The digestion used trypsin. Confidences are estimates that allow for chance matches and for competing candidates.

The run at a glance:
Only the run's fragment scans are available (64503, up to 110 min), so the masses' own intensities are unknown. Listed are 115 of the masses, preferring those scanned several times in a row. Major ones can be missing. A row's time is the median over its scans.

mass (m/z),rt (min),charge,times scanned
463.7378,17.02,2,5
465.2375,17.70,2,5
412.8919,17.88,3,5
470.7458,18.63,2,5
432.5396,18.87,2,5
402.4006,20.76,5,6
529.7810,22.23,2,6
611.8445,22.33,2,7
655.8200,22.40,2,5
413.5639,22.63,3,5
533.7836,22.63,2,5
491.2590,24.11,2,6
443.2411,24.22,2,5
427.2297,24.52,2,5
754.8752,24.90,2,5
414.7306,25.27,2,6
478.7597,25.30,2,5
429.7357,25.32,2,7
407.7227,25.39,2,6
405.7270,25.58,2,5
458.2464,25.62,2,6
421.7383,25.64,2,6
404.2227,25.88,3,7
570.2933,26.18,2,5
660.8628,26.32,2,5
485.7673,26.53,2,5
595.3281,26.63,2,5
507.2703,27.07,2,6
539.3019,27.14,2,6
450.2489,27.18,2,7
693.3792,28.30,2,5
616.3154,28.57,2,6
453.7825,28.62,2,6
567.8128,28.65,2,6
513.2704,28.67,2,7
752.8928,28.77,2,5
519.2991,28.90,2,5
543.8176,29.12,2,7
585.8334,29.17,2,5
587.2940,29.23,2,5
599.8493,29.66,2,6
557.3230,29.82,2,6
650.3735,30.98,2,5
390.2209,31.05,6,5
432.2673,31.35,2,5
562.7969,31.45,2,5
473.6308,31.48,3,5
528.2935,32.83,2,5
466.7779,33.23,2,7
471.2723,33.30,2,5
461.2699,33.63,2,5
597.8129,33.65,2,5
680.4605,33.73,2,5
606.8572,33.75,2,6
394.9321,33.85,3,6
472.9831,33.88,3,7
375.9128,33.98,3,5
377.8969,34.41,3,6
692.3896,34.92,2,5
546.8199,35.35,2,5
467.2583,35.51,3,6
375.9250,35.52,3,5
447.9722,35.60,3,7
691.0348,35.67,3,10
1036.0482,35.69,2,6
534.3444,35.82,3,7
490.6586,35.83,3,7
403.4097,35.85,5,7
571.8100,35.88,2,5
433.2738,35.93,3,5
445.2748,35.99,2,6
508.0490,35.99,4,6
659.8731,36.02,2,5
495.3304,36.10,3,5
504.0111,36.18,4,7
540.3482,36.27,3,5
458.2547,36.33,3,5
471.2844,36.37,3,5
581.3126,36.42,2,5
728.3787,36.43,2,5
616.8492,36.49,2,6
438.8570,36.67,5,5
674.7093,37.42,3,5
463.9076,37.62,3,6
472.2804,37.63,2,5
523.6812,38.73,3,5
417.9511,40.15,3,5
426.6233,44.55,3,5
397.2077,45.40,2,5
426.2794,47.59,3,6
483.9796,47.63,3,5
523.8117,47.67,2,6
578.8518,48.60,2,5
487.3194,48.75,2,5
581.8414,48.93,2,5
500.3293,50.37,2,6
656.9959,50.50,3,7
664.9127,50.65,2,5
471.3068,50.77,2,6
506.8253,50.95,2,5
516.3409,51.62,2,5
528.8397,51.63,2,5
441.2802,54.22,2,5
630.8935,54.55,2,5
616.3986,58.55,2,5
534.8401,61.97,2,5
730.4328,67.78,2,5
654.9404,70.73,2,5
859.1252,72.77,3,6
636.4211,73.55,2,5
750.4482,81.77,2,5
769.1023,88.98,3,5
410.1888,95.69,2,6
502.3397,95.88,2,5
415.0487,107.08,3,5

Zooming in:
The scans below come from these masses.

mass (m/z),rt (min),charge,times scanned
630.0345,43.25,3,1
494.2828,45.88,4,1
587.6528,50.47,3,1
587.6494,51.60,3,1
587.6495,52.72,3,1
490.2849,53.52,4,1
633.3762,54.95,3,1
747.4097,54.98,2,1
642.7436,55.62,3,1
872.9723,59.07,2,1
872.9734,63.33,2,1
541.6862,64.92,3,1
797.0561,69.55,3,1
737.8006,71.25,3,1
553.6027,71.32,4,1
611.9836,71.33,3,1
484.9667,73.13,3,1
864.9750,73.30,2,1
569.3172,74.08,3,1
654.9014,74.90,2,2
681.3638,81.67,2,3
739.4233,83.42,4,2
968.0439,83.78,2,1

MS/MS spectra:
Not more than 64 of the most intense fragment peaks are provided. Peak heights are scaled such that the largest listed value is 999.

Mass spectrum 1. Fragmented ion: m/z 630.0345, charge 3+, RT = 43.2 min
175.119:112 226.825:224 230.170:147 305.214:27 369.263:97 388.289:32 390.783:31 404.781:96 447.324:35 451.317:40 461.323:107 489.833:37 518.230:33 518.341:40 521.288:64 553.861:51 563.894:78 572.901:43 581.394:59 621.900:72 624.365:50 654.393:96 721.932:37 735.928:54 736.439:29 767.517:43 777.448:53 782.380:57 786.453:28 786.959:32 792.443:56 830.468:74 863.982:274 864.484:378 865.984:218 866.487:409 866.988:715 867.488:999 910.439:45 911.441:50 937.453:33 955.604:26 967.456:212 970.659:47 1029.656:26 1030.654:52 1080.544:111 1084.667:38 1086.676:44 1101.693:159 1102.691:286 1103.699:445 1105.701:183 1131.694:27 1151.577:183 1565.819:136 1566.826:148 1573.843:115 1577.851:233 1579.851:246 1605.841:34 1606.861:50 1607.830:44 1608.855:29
Assignment: (tmtpro)-K(tmtpro)ALGGASGGYTAAR
Reliability: 99%
Ion assignments:
y1+: 175.119
y8+: 782.380
y10+: 910.439
y11+: 967.456
y12+: 1080.544
y13+: 1151.577
b1++: 369.263
b2++: 404.781
b3++: 461.323
b4++: 489.833
b5++: 518.341
b6++: 553.861
b9++: 654.393
b10++: 735.928
b11++: 786.453
b11-H2O++: 777.448
prec-NH3+++: 624.365
tag ion: 305.214
b11++ 13C: 786.959
y10+ 13C: 911.441

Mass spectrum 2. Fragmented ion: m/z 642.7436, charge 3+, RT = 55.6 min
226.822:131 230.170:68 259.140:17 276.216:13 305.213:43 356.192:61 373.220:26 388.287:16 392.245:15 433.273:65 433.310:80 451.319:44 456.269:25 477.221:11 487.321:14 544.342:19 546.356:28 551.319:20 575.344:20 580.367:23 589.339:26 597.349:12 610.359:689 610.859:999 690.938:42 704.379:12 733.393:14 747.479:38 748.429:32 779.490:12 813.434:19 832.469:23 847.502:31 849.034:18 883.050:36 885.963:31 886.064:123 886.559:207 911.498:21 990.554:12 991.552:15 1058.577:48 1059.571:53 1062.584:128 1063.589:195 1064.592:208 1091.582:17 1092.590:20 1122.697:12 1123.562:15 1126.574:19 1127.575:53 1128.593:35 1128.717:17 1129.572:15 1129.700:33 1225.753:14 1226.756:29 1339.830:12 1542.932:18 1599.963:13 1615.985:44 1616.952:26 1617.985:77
Assignment: (tmtpro)-QIGPTLK(tmtpro)EK(tmtpro)
Reliability: 90%
Ion assignments:
y1+: 451.319
y2+: 580.367
y7++: 690.938
y8++: 747.479
b1+: 433.273
b2+: 546.356
y1-H2O+: 433.310
tag ion: 305.213
Likely also present: (tmtpro)-M(ox)VFNVPTR, charge 2, m/z 642.36; its peaks: y3+ 373.220, b2+ 551.319, y6+ 733.393, y7+ 832.469, b5+ 911.498

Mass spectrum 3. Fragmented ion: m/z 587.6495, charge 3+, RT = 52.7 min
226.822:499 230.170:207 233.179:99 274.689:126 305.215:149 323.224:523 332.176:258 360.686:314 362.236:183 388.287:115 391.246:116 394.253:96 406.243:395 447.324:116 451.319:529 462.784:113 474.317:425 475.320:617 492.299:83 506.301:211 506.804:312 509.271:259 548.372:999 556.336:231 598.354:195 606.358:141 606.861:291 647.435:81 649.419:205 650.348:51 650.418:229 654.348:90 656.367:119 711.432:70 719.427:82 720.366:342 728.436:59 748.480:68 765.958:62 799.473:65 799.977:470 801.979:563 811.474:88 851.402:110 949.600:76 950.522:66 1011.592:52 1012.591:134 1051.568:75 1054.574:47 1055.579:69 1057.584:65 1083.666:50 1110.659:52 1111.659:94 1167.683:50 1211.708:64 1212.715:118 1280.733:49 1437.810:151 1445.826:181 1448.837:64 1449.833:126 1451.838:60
Assignment: (tmtpro)-GM(ox)PGGMAQLM(ox)K(tmtpro)
Reliability: 90%
Ion assignments:
y1+: 451.319
y2+: 598.354
y3+: 711.432
b1+: 362.236
b2+: 509.271
b5+: 720.366
b6+: 851.402
b5-CH4SO+: 656.367
tag ion: 305.215

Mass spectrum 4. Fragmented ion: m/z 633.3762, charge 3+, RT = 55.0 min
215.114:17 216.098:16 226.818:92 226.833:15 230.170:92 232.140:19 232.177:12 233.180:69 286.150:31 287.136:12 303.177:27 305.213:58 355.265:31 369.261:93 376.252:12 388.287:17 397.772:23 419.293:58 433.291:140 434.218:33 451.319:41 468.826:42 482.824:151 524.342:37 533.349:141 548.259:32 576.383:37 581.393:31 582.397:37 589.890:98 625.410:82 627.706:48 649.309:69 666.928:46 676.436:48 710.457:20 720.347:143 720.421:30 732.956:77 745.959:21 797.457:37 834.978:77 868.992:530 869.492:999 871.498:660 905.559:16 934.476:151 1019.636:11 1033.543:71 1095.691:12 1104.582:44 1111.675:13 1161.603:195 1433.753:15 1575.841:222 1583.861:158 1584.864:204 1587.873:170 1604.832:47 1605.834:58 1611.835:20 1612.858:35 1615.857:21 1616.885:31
Assignment: (tmtpro)-K(tmtpro)GAVTIATNMAGR
Reliability: 99%
Ion assignments:
y2+: 232.140
y3+: 303.177
y4+: 434.218
y5+: 548.259
y6+: 649.309
y7+: 720.347
y9+: 934.476
y10+: 1033.543
y11+: 1104.582
y12+: 1161.603
b1++: 369.261
b2++: 397.772
b3++: 433.291
b4++: 482.824
b5++: 533.349
b6++: 589.890
b7++: 625.410
b9++: 732.956
y2-NH3+: 215.114
y3-NH3+: 286.150
b5-H2O++: 524.342
b8-H2O++: 666.928
prec-NH3+++: 627.706
internal-ATN: 287.136
tag ion: 305.213

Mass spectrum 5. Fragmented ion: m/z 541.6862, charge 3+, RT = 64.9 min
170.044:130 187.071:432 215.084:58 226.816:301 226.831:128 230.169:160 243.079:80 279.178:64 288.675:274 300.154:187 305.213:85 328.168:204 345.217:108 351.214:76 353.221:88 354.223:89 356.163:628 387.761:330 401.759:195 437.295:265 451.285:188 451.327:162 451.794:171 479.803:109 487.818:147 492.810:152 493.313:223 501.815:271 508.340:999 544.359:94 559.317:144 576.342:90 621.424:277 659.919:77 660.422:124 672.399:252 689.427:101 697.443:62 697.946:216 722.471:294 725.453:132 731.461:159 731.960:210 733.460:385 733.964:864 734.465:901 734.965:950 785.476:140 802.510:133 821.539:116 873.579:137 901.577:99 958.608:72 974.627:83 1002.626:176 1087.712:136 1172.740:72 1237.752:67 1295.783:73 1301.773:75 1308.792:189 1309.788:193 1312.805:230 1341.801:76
Assignment: (tmtpro)-RDLIVTIGK(tmtpro)
Reliability: 99%
Ion assignments:
y2+: 508.340
y3+: 621.424
y4+: 722.471
y5+: 821.539
b2+: 576.342
b2++: 288.675
b3+: 689.427
b3++: 345.217
b4+: 802.510
b4++: 401.759
b5+: 901.577
b6+: 1002.626
b6++: 501.815
b8+: 1172.740
b2-NH3+: 559.317
b3-NH3+: 672.399
b4-NH3+: 785.476
b6-H2O++: 492.810
a5+: 873.579
a6+: 974.627
tag ion: 305.213

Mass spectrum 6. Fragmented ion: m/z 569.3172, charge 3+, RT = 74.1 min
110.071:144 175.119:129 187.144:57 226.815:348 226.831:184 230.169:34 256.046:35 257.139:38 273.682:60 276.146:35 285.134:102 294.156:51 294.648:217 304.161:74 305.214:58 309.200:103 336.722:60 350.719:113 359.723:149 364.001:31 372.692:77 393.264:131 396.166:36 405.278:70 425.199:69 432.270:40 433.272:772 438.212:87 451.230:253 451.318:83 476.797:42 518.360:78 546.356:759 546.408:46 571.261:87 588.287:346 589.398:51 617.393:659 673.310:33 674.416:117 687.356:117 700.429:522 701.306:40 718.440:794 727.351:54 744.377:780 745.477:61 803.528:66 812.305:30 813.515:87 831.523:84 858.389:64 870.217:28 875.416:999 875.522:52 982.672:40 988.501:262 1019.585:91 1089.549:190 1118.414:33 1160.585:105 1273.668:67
Assignment: (tmtpro)-QLATIMGVHFER
Reliability: 99%
Ion assignments:
y1+: 175.119
y2+: 304.161
y3+: 451.230
y4+: 588.287
y4++: 294.648
y5+: 687.356
y6+: 744.377
y6++: 372.692
y7+: 875.416
y7++: 438.212
y8+: 988.501
y9+: 1089.549
y10+: 1160.585
y11+: 1273.668
b1+: 433.272
b2+: 546.356
b3+: 617.393
b4+: 718.440
b5+: 831.523
b7+: 1019.585
y4-NH3+: 571.261
y6-NH3+: 727.351
y7-NH3+: 858.389
b4-H2O+: 700.429
b5-H2O+: 813.515
a1+: 405.278
a2+: 518.360
a3+: 589.398
a5+: 803.528
internal-HF-CO: 257.139
internal-HF: 285.134
internal-GVH: 294.156
internal-MGVH: 425.199
imm(H): 110.071
tag ion: 305.214

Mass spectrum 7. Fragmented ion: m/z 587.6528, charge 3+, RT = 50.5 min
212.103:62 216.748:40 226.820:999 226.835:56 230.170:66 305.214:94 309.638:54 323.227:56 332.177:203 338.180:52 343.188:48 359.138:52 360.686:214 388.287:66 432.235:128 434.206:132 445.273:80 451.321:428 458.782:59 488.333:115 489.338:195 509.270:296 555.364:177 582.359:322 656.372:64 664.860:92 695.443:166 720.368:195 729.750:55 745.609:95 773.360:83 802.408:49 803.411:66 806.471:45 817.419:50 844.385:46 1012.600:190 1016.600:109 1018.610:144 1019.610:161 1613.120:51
Same precursor as scan 3, but 2 min earlier. A modification may sit on another residue here, which would move the fragments between the two sites. The peaks in common include that scan's b2+, b5+ and y1+.
Assignment: (tmtpro)-GM(ox)PGGM(ox)AQLMK(tmtpro)
Reliability: 90%
Ion assignments:
y1+: 451.321
y2+: 582.359
y3+: 695.443
b2+: 509.270
b5+: 720.368
y4-NH3+: 806.471
b2-CH4SO+: 445.273
b5-CH4SO+: 656.372
internal-PGG: 212.103
internal-M(ox)PGG: 359.138
tag ion: 305.214

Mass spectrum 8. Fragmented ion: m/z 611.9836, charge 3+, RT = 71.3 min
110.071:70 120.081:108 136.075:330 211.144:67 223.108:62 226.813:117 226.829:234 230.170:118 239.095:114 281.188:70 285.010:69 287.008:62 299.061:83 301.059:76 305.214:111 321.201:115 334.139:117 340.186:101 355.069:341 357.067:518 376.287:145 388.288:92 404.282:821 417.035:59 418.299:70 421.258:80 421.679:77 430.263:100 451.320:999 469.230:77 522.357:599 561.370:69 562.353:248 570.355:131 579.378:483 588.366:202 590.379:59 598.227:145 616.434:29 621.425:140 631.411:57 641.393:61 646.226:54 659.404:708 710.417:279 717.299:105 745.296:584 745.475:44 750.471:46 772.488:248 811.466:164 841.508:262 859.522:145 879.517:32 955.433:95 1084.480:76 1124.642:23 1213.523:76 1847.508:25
Assignment: VHDDMFPLEEVAK(tmtpro)
Reliability: 99%
Ion assignments:
y1+: 451.320
y2+: 522.357
y3+: 621.425
y4+: 750.471
y5+: 879.517
b5+: 598.227
b6+: 745.296
b7++: 421.679
b8+: 955.433
b9+: 1084.480
b10+: 1213.523
a6+: 717.299
internal-PLE: 340.186
internal-PLEE: 469.230
imm(H): 110.071
imm(F): 120.081
tag ion: 305.214

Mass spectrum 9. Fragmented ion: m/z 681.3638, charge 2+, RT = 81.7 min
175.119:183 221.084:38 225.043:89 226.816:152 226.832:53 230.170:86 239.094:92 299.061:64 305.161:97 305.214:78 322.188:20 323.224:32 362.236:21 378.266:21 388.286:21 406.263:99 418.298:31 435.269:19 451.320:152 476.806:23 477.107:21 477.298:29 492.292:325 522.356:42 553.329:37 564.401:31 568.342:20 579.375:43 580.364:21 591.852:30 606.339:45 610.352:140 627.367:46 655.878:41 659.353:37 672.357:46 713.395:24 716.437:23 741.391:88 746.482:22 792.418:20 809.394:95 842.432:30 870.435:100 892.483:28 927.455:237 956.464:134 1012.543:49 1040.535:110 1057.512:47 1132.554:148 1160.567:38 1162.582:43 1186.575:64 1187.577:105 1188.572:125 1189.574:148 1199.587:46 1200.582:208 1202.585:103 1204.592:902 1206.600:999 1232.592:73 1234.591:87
Assignment: (tmtpro)-TFGMEGLFR
Reliability: 99%
Ion assignments:
y1+: 175.119
y2+: 322.188
y3+: 435.269
y4+: 492.292
y7+: 809.394
y8+: 956.464
b1+: 406.263
b2+: 553.329
b3+: 610.352
b4+: 741.391
b5+: 870.435
b6+: 927.455
b7+: 1040.535
y2-NH3+: 305.161
a1+: 378.266
a4+: 713.395
a7+: 1012.543
prec-H2O++: 672.357
tag ion: 305.214

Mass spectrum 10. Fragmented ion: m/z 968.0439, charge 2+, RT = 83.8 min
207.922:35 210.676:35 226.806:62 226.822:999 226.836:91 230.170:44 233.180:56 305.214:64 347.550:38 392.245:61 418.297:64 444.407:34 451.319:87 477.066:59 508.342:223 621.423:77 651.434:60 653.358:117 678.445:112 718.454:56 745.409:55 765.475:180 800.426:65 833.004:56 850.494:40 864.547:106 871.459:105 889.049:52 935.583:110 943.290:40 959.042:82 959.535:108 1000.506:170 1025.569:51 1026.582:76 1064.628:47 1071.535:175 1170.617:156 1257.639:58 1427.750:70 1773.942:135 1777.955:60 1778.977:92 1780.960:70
Assignment: (tmtpro)-SFNFAEAVSGIGK(tmtpro)
Reliability: 99%
Ion assignments:
y1+: 451.319
y2+: 508.342
y3+: 621.423
y4+: 678.445
y5+: 765.475
y6+: 864.547
y7+: 935.583
y8+: 1064.628
b1+: 392.245
b3+: 653.358
b4+: 800.426
b5+: 871.459
b6+: 1000.506
b7+: 1071.535
b8+: 1170.617
b9+: 1257.639
b11+: 1427.750
prec-H2O++: 959.042
prec-NH3++: 959.535
tag ion: 305.214

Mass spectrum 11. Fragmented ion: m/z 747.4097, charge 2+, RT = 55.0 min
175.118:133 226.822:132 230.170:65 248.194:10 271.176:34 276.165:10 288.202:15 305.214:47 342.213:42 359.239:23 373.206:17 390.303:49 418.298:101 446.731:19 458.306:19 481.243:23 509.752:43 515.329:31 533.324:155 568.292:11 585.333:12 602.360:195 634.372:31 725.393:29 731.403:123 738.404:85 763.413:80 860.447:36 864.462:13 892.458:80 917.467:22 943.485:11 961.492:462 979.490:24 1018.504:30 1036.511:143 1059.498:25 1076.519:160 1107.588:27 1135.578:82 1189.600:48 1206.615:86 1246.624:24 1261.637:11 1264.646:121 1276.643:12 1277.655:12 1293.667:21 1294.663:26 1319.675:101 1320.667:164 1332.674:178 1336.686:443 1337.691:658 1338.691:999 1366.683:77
Assignment: (tmtpro)-LDTEESGVALR
Reliability: 99%
Ion assignments:
y1+: 175.118
y2+: 288.202
y3+: 359.239
y4+: 458.306
y5+: 515.329
y6+: 602.360
y7+: 731.403
y8+: 860.447
y9+: 961.492
y10+: 1076.519
b1+: 418.298
b2+: 533.324
b3+: 634.372
b4+: 763.413
b5+: 892.458
b6+: 979.490
b7+: 1036.511
b8+: 1135.578
b9+: 1206.615
y2-NH3+: 271.176
y3-NH3+: 342.213
y6-NH3+: 585.333
y9-H2O+: 943.485
y10-NH3+: 1059.498
b7-H2O+: 1018.504
a1+: 390.303
a5+: 864.462
a8+: 1107.588
prec-H2O++: 738.404
tag ion: 305.214

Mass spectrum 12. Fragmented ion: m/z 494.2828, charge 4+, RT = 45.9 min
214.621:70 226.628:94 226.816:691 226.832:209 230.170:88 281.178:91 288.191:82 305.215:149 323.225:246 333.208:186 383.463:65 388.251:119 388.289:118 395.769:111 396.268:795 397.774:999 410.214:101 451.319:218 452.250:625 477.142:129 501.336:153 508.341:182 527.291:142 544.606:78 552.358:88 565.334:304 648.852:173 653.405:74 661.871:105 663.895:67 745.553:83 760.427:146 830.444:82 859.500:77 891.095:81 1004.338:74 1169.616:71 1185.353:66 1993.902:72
Assignment: (tmtpro)-M(ox)IIATAGHVDHGK(tmtpro)
Reliability: 99%
Ion assignments:
y1+: 451.319
y2+: 508.341
y4+: 760.427
y5+: 859.500
y7++: 527.291
y10++: 648.852
b1+: 452.250
b2+: 565.334
b2-CH4SO+: 501.336
tag ion: 305.215

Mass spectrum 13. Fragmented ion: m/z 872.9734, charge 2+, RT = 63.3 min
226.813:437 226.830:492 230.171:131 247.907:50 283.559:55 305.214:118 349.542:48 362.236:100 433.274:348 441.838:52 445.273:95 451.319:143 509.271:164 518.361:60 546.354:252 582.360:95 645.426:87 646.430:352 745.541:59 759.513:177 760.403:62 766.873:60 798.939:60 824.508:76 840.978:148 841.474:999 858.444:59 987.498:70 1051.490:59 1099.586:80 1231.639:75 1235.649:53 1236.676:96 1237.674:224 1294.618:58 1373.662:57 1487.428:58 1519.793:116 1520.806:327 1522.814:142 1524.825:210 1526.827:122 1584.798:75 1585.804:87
Compared with scan 3, the neutral mass is about 15.99 Da lighter. Recurring here: scan 3's b1+, b2+ and y1+. Shifted by that mass: that scan's y2+ to 582.360.
Assignment: (tmtpro)-GM(ox)PGGMAQLMK(tmtpro)
Reliability: 90%
Ion assignments:
y1+: 451.319
y2+: 582.360
y9+: 1236.676
b1+: 362.236
b2+: 509.271
b10+: 1294.618
b2-CH4SO+: 445.273
b7-CH4SO+: 858.444
b9-CH4SO+: 1099.586
prec-CH4SO++: 840.978
tag ion: 305.214

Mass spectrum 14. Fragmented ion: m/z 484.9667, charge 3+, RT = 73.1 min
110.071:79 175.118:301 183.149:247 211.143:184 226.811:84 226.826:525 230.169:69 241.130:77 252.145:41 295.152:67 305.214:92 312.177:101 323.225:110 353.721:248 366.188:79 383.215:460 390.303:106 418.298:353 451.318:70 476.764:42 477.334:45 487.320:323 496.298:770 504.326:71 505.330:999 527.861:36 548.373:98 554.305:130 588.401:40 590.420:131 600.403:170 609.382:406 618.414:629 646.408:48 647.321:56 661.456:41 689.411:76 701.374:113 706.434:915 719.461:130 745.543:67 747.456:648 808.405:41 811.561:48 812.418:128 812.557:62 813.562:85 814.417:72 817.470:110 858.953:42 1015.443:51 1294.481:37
Assignment: (tmtpro)-LSLEPLIAHR
Reliability: 99%
Ion assignments:
y1+: 175.118
y2+: 312.177
y3+: 383.215
y4+: 496.298
y5+: 609.382
y6+: 706.434
y6++: 353.721
b1+: 418.298
b2+: 505.330
b3+: 618.414
b4+: 747.456
y2-NH3+: 295.152
y3-NH3+: 366.188
y6-NH3+: 689.411
y7-H2O+: 817.470
b2-H2O+: 487.320
b3-H2O+: 600.403
a1+: 390.303
a2+: 477.334
a3+: 590.420
a4+: 719.461
internal-PL-CO: 183.149
internal-PL: 211.143
imm(H): 110.071
tag ion: 305.214

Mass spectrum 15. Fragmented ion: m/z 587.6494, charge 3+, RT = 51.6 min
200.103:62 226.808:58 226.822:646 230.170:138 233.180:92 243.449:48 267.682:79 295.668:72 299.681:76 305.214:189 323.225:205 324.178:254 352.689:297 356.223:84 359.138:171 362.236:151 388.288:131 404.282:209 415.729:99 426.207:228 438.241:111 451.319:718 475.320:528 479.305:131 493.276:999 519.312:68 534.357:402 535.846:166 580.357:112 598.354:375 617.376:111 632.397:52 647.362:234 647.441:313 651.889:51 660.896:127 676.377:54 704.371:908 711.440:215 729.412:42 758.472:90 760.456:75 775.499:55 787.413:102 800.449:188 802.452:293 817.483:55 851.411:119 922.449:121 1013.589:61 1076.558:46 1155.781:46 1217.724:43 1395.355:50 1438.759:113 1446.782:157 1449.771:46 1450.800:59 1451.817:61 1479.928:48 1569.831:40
Same precursor as scan 3. A modification may sit on another residue here, which would move the fragments between the two sites. The peaks in common include that scan's b1+, b6+, y1+, y2+ and y3+.
Assignment: (tmtpro)-GMPGGM(ox)AQLM(ox)K(tmtpro)
Reliability: 99%
Ion assignments:
y1+: 451.319
y2+: 598.354
y2++: 299.681
y3+: 711.440
y3++: 356.223
b1+: 362.236
b2+: 493.276
b5+: 704.371
b6+: 851.411
b7+: 922.449
y2-CH4SO+: 534.357
y2-CH4SO++: 267.682
y3-CH4SO+: 647.441
y4-CH4SO+: 775.499
b6-CH4SO+: 787.413
a5+: 676.377
internal-PGGM(ox): 359.138
tag ion: 305.214

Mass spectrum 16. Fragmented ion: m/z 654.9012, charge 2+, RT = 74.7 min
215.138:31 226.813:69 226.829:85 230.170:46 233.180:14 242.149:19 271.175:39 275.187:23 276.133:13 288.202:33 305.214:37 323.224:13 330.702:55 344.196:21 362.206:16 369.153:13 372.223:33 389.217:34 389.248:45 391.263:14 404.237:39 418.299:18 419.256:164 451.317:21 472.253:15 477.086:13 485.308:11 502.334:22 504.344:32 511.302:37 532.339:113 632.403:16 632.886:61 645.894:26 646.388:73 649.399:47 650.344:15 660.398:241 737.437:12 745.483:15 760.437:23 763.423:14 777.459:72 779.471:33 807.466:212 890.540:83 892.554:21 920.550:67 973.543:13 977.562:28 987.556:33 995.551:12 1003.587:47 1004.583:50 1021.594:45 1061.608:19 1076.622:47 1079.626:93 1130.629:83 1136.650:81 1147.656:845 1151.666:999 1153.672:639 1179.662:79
Assignment: (tmtpro)-NIQFITLR
Reliability: 99%
Ion assignments:
y2+: 288.202
y3+: 389.248
y4+: 502.334
y5+: 649.399
y6+: 777.459
y7+: 890.540
b1+: 419.256
b2+: 532.339
b3+: 660.398
b4+: 807.466
b5+: 920.550
b6+: 1021.594
y2-NH3+: 271.175
y3-NH3+: 372.223
y4-NH3+: 485.308
y6-NH3+: 760.437
b6-H2O+: 1003.587
a1+: 391.263
a2+: 504.344
a3+: 632.403
a4+: 779.471
a5+: 892.554
prec-H2O++: 645.894
prec-NH3++: 646.388
internal-FIT-H2O: 344.196
internal-FIT: 362.206
internal-IQF: 389.217
tag ion: 305.214
b6-H2O+ 13C: 1004.583

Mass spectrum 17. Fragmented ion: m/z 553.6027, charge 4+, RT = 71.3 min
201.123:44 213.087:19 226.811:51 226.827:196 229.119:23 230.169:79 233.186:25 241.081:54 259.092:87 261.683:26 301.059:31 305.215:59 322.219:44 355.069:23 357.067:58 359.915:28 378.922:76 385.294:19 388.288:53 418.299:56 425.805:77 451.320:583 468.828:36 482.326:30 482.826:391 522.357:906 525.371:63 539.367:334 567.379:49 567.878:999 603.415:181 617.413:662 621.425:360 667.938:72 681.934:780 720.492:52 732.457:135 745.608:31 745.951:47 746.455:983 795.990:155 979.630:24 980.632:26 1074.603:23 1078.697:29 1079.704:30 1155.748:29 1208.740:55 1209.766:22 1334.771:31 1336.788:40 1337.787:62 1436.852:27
Assignment: (tmtpro)-LK(tmtpro)NLGVEEVVAK(tmtpro)
Reliability: 99%
Ion assignments:
y1+: 451.320
y2+: 522.357
y2++: 261.683
y3+: 621.425
y4+: 720.492
b1+: 418.299
b2++: 425.805
b3++: 482.826
b4++: 539.367
b5++: 567.878
b6++: 617.413
b7++: 681.934
b8++: 746.455
b9++: 795.990
y3-H2O+: 603.415
internal-VE-CO: 201.123
internal-VE: 229.119
internal-EE-H2O: 241.081
internal-EE: 259.092
tag ion: 305.215

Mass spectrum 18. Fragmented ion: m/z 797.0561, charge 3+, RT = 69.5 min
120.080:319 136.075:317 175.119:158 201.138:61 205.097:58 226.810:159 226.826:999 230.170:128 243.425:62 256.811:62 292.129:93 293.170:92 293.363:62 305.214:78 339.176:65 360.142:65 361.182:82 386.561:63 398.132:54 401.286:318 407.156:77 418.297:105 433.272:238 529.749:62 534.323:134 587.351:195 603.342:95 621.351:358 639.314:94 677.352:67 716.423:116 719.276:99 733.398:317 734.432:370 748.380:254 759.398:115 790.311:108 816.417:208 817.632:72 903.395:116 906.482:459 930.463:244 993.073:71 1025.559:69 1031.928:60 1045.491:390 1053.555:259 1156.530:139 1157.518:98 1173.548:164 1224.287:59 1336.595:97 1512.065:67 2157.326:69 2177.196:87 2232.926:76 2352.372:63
Assignment: (tmtpro)-QTSLN(deam)GFYQDNGGDADLLR
Reliability: 90%
Ion assignments:
y1+: 175.119
y3+: 401.286
y5+: 587.351
y7+: 759.398
y8+: 816.417
y9+: 930.463
y10+: 1045.491
y11+: 1173.548
b1+: 433.272
b2+: 534.323
b3+: 621.351
b4+: 734.432
b6+: 906.482
b7+: 1053.555
y11-NH3+: 1156.530
b3-H2O+: 603.342
b4-H2O+: 716.423
a7+: 1025.559
internal-GF: 205.097
internal-YQ: 292.129
internal-YQD: 407.156
imm(F): 120.080
imm(Y): 136.075
tag ion: 305.214

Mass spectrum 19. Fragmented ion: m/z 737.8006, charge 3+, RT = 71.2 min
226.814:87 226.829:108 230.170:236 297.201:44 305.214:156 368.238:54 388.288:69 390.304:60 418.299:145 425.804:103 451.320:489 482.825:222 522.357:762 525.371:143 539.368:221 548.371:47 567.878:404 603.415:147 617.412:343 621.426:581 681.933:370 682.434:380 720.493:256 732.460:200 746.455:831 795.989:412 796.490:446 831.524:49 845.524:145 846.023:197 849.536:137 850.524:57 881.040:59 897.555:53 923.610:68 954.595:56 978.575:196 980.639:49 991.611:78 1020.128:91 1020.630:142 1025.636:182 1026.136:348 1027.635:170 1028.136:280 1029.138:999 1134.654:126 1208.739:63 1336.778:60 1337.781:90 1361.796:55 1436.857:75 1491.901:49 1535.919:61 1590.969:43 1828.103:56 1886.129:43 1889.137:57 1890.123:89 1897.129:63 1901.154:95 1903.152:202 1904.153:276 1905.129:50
Same neutral mass as scan 17, at another charge and at about the same time. Shared peaks include scan 17's b6++, b7++, b8++, b9++, y1+, y2+, y3+ and y4+.
Assignment: (tmtpro)-LK(tmtpro)NLGVEEVVAK(tmtpro)
Reliability: 99%
Ion assignments:
y1+: 451.320
y2+: 522.357
y3+: 621.426
y4+: 720.493
y5+: 849.536
y6+: 978.575
y10+: 1361.796
y11++: 897.555
b1+: 418.299
b2++: 425.804
b3++: 482.825
b4++: 539.368
b5++: 567.878
b6++: 617.412
b7++: 681.933
b8+: 1491.901
b8++: 746.455
b9+: 1590.969
b9++: 795.989
b10++: 845.524
b11++: 881.040
y3-H2O+: 603.415
y5-H2O+: 831.524
a1+: 390.304
tag ion: 305.214
b7++ 13C: 682.434
b9++ 13C: 796.490
b10++ 13C: 846.023

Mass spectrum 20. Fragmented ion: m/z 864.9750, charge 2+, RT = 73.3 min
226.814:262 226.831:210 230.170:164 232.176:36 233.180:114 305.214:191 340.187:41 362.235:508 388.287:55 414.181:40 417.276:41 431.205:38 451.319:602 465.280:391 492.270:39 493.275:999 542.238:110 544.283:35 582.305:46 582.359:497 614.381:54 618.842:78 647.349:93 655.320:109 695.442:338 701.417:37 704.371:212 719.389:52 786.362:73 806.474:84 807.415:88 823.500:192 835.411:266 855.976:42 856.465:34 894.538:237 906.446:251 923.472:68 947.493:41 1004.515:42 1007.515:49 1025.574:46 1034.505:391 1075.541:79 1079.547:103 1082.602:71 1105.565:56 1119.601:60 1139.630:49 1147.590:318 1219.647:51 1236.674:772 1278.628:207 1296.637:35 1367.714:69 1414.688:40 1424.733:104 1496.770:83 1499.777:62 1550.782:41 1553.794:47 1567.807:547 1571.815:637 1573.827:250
Compared with scan 13, this peptide measures about 16.00 Da lighter. Recurring here: that scan's b1+, y1+, y2+ and y9+. Moved by the same mass: that scan's b2+ to 493.275, b10+ to 1278.628.
Assignment: (tmtpro)-GMPGGMAQLMK(tmtpro)
Reliability: 99%
Ion assignments:
y1+: 451.319
y2+: 582.359
y3+: 695.442
y4+: 823.500
y5+: 894.538
y6+: 1025.574
y7+: 1082.602
y8+: 1139.630
y9+: 1236.674
y9++: 618.842
y10+: 1367.714
b1+: 362.235
b2+: 493.275
b4+: 647.349
b5+: 704.371
b6+: 835.411
b7+: 906.446
b8+: 1034.505
b9+: 1147.590
b10+: 1278.628
y4-NH3+: 806.474
y9-NH3+: 1219.647
a2+: 465.280
a6+: 807.415
a9+: 1119.601
prec-H2O++: 855.976
prec-NH3++: 856.465
internal-PGGMA: 414.181
internal-PGGMAQ: 542.238
tag ion: 305.214

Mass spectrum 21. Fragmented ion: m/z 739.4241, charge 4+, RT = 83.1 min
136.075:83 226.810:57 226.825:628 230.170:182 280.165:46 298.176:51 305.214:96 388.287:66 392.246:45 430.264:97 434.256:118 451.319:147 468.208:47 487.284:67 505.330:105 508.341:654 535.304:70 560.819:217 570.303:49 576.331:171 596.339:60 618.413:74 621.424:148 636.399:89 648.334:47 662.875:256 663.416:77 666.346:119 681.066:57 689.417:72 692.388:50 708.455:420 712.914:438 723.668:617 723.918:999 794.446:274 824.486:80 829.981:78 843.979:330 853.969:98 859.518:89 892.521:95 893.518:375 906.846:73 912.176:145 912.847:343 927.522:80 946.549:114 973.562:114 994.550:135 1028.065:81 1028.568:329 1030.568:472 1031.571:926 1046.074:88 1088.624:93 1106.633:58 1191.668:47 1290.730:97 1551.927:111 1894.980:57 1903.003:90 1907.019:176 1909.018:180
Assignment: unassigned

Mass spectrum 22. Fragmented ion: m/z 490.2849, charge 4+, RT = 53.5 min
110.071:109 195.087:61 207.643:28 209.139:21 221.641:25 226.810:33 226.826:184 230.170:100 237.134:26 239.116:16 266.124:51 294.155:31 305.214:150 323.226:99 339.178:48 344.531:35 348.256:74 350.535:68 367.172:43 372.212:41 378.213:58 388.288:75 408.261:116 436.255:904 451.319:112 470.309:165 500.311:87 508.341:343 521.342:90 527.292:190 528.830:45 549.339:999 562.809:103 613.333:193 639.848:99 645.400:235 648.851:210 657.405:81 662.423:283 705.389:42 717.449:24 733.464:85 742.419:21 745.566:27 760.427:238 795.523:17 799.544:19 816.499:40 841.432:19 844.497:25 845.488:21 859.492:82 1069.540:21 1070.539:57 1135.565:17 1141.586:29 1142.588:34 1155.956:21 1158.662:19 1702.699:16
Relative to scan 12, this peptide measures about 15.99 Da lighter. Shared peaks include that scan's y1+, y2+, y4+, y5+, y7++ and y10++. Shifted by that mass: that scan's b1+ to 436.255, b2+ to 549.339.
Assignment: (tmtpro)-MIIATAGHVDHGK(tmtpro)
Reliability: 99%
Ion assignments:
y1+: 451.319
y2+: 508.341
y3+: 645.400
y4+: 760.427
y5+: 859.492
y7++: 527.292
y8++: 562.809
y9++: 613.333
y10++: 648.851
y11++: 705.389
b1+: 436.255
b2+: 549.339
b3+: 662.423
b4+: 733.464
y4-H2O+: 742.419
y10-H2O++: 639.848
b5-H2O+: 816.499
a1+: 408.261
a2+: 521.342
internal-GH: 195.087
internal-HV-CO: 209.139
internal-HV: 237.134
internal-AGH: 266.124
internal-GHV: 294.155
internal-TAGH: 367.172
imm(H): 110.071
tag ion: 305.214

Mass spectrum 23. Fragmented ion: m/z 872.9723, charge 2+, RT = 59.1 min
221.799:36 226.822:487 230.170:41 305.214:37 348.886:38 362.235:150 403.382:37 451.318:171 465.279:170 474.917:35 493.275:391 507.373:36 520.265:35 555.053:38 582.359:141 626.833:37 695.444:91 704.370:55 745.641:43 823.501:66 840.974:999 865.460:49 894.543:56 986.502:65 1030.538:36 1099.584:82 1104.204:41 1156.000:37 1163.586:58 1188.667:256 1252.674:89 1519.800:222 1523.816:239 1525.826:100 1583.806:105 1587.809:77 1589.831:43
Same precursor as scan 13, but 4 min earlier. A modification may sit on another residue here, which would move the fragments between the two sites. Recurring here: scan 13's b1+, y1+ and y2+.
Assignment: (tmtpro)-GMPGGM(ox)AQLMK(tmtpro)
Reliability: 99%
Ion assignments:
y1+: 451.318
y2+: 582.359
y3+: 695.444
y4+: 823.501
y5+: 894.543
y9+: 1252.674
y9++: 626.833
b1+: 362.235
b2+: 493.275
b5+: 704.370
b9+: 1163.586
y9-CH4SO+: 1188.667
b8-CH4SO+: 986.502
b9-CH4SO+: 1099.584
a2+: 465.279
prec-CH4SO++: 840.974
tag ion: 305.214

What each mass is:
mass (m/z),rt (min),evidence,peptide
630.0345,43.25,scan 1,(tmtpro)-K(tmtpro)ALGGASGGYTAAR
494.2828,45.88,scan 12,(tmtpro)-M(ox)IIATAGHVDHGK(tmtpro)
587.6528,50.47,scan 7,(tmtpro)-GM(ox)PGGM(ox)AQLMK(tmtpro)
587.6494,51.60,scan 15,(tmtpro)-GMPGGM(ox)AQLM(ox)K(tmtpro)
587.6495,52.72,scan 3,(tmtpro)-GM(ox)PGGMAQLM(ox)K(tmtpro)
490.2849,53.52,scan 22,(tmtpro)-MIIATAGHVDHGK(tmtpro)
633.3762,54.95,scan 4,(tmtpro)-K(tmtpro)GAVTIATNMAGR
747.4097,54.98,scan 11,(tmtpro)-LDTEESGVALR
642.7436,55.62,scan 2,(tmtpro)-QIGPTLK(tmtpro)EK(tmtpro)
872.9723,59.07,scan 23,(tmtpro)-GMPGGM(ox)AQLMK(tmtpro)
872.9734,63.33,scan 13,(tmtpro)-GM(ox)PGGMAQLMK(tmtpro)
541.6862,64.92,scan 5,(tmtpro)-RDLIVTIGK(tmtpro)
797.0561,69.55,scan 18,(tmtpro)-QTSLN(deam)GFYQDNGGDADLLR
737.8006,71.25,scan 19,(tmtpro)-LK(tmtpro)NLGVEEVVAK(tmtpro)
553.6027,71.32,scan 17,(tmtpro)-LK(tmtpro)NLGVEEVVAK(tmtpro)
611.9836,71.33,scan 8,VHDDMFPLEEVAK(tmtpro)
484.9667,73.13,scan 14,(tmtpro)-LSLEPLIAHR
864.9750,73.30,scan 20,(tmtpro)-GMPGGMAQLMK(tmtpro)
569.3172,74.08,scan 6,(tmtpro)-QLATIMGVHFER
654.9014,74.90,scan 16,(tmtpro)-NIQFITLR
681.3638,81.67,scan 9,(tmtpro)-TFGMEGLFR
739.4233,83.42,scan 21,unassigned
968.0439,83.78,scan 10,(tmtpro)-SFNFAEAVSGIGK(tmtpro)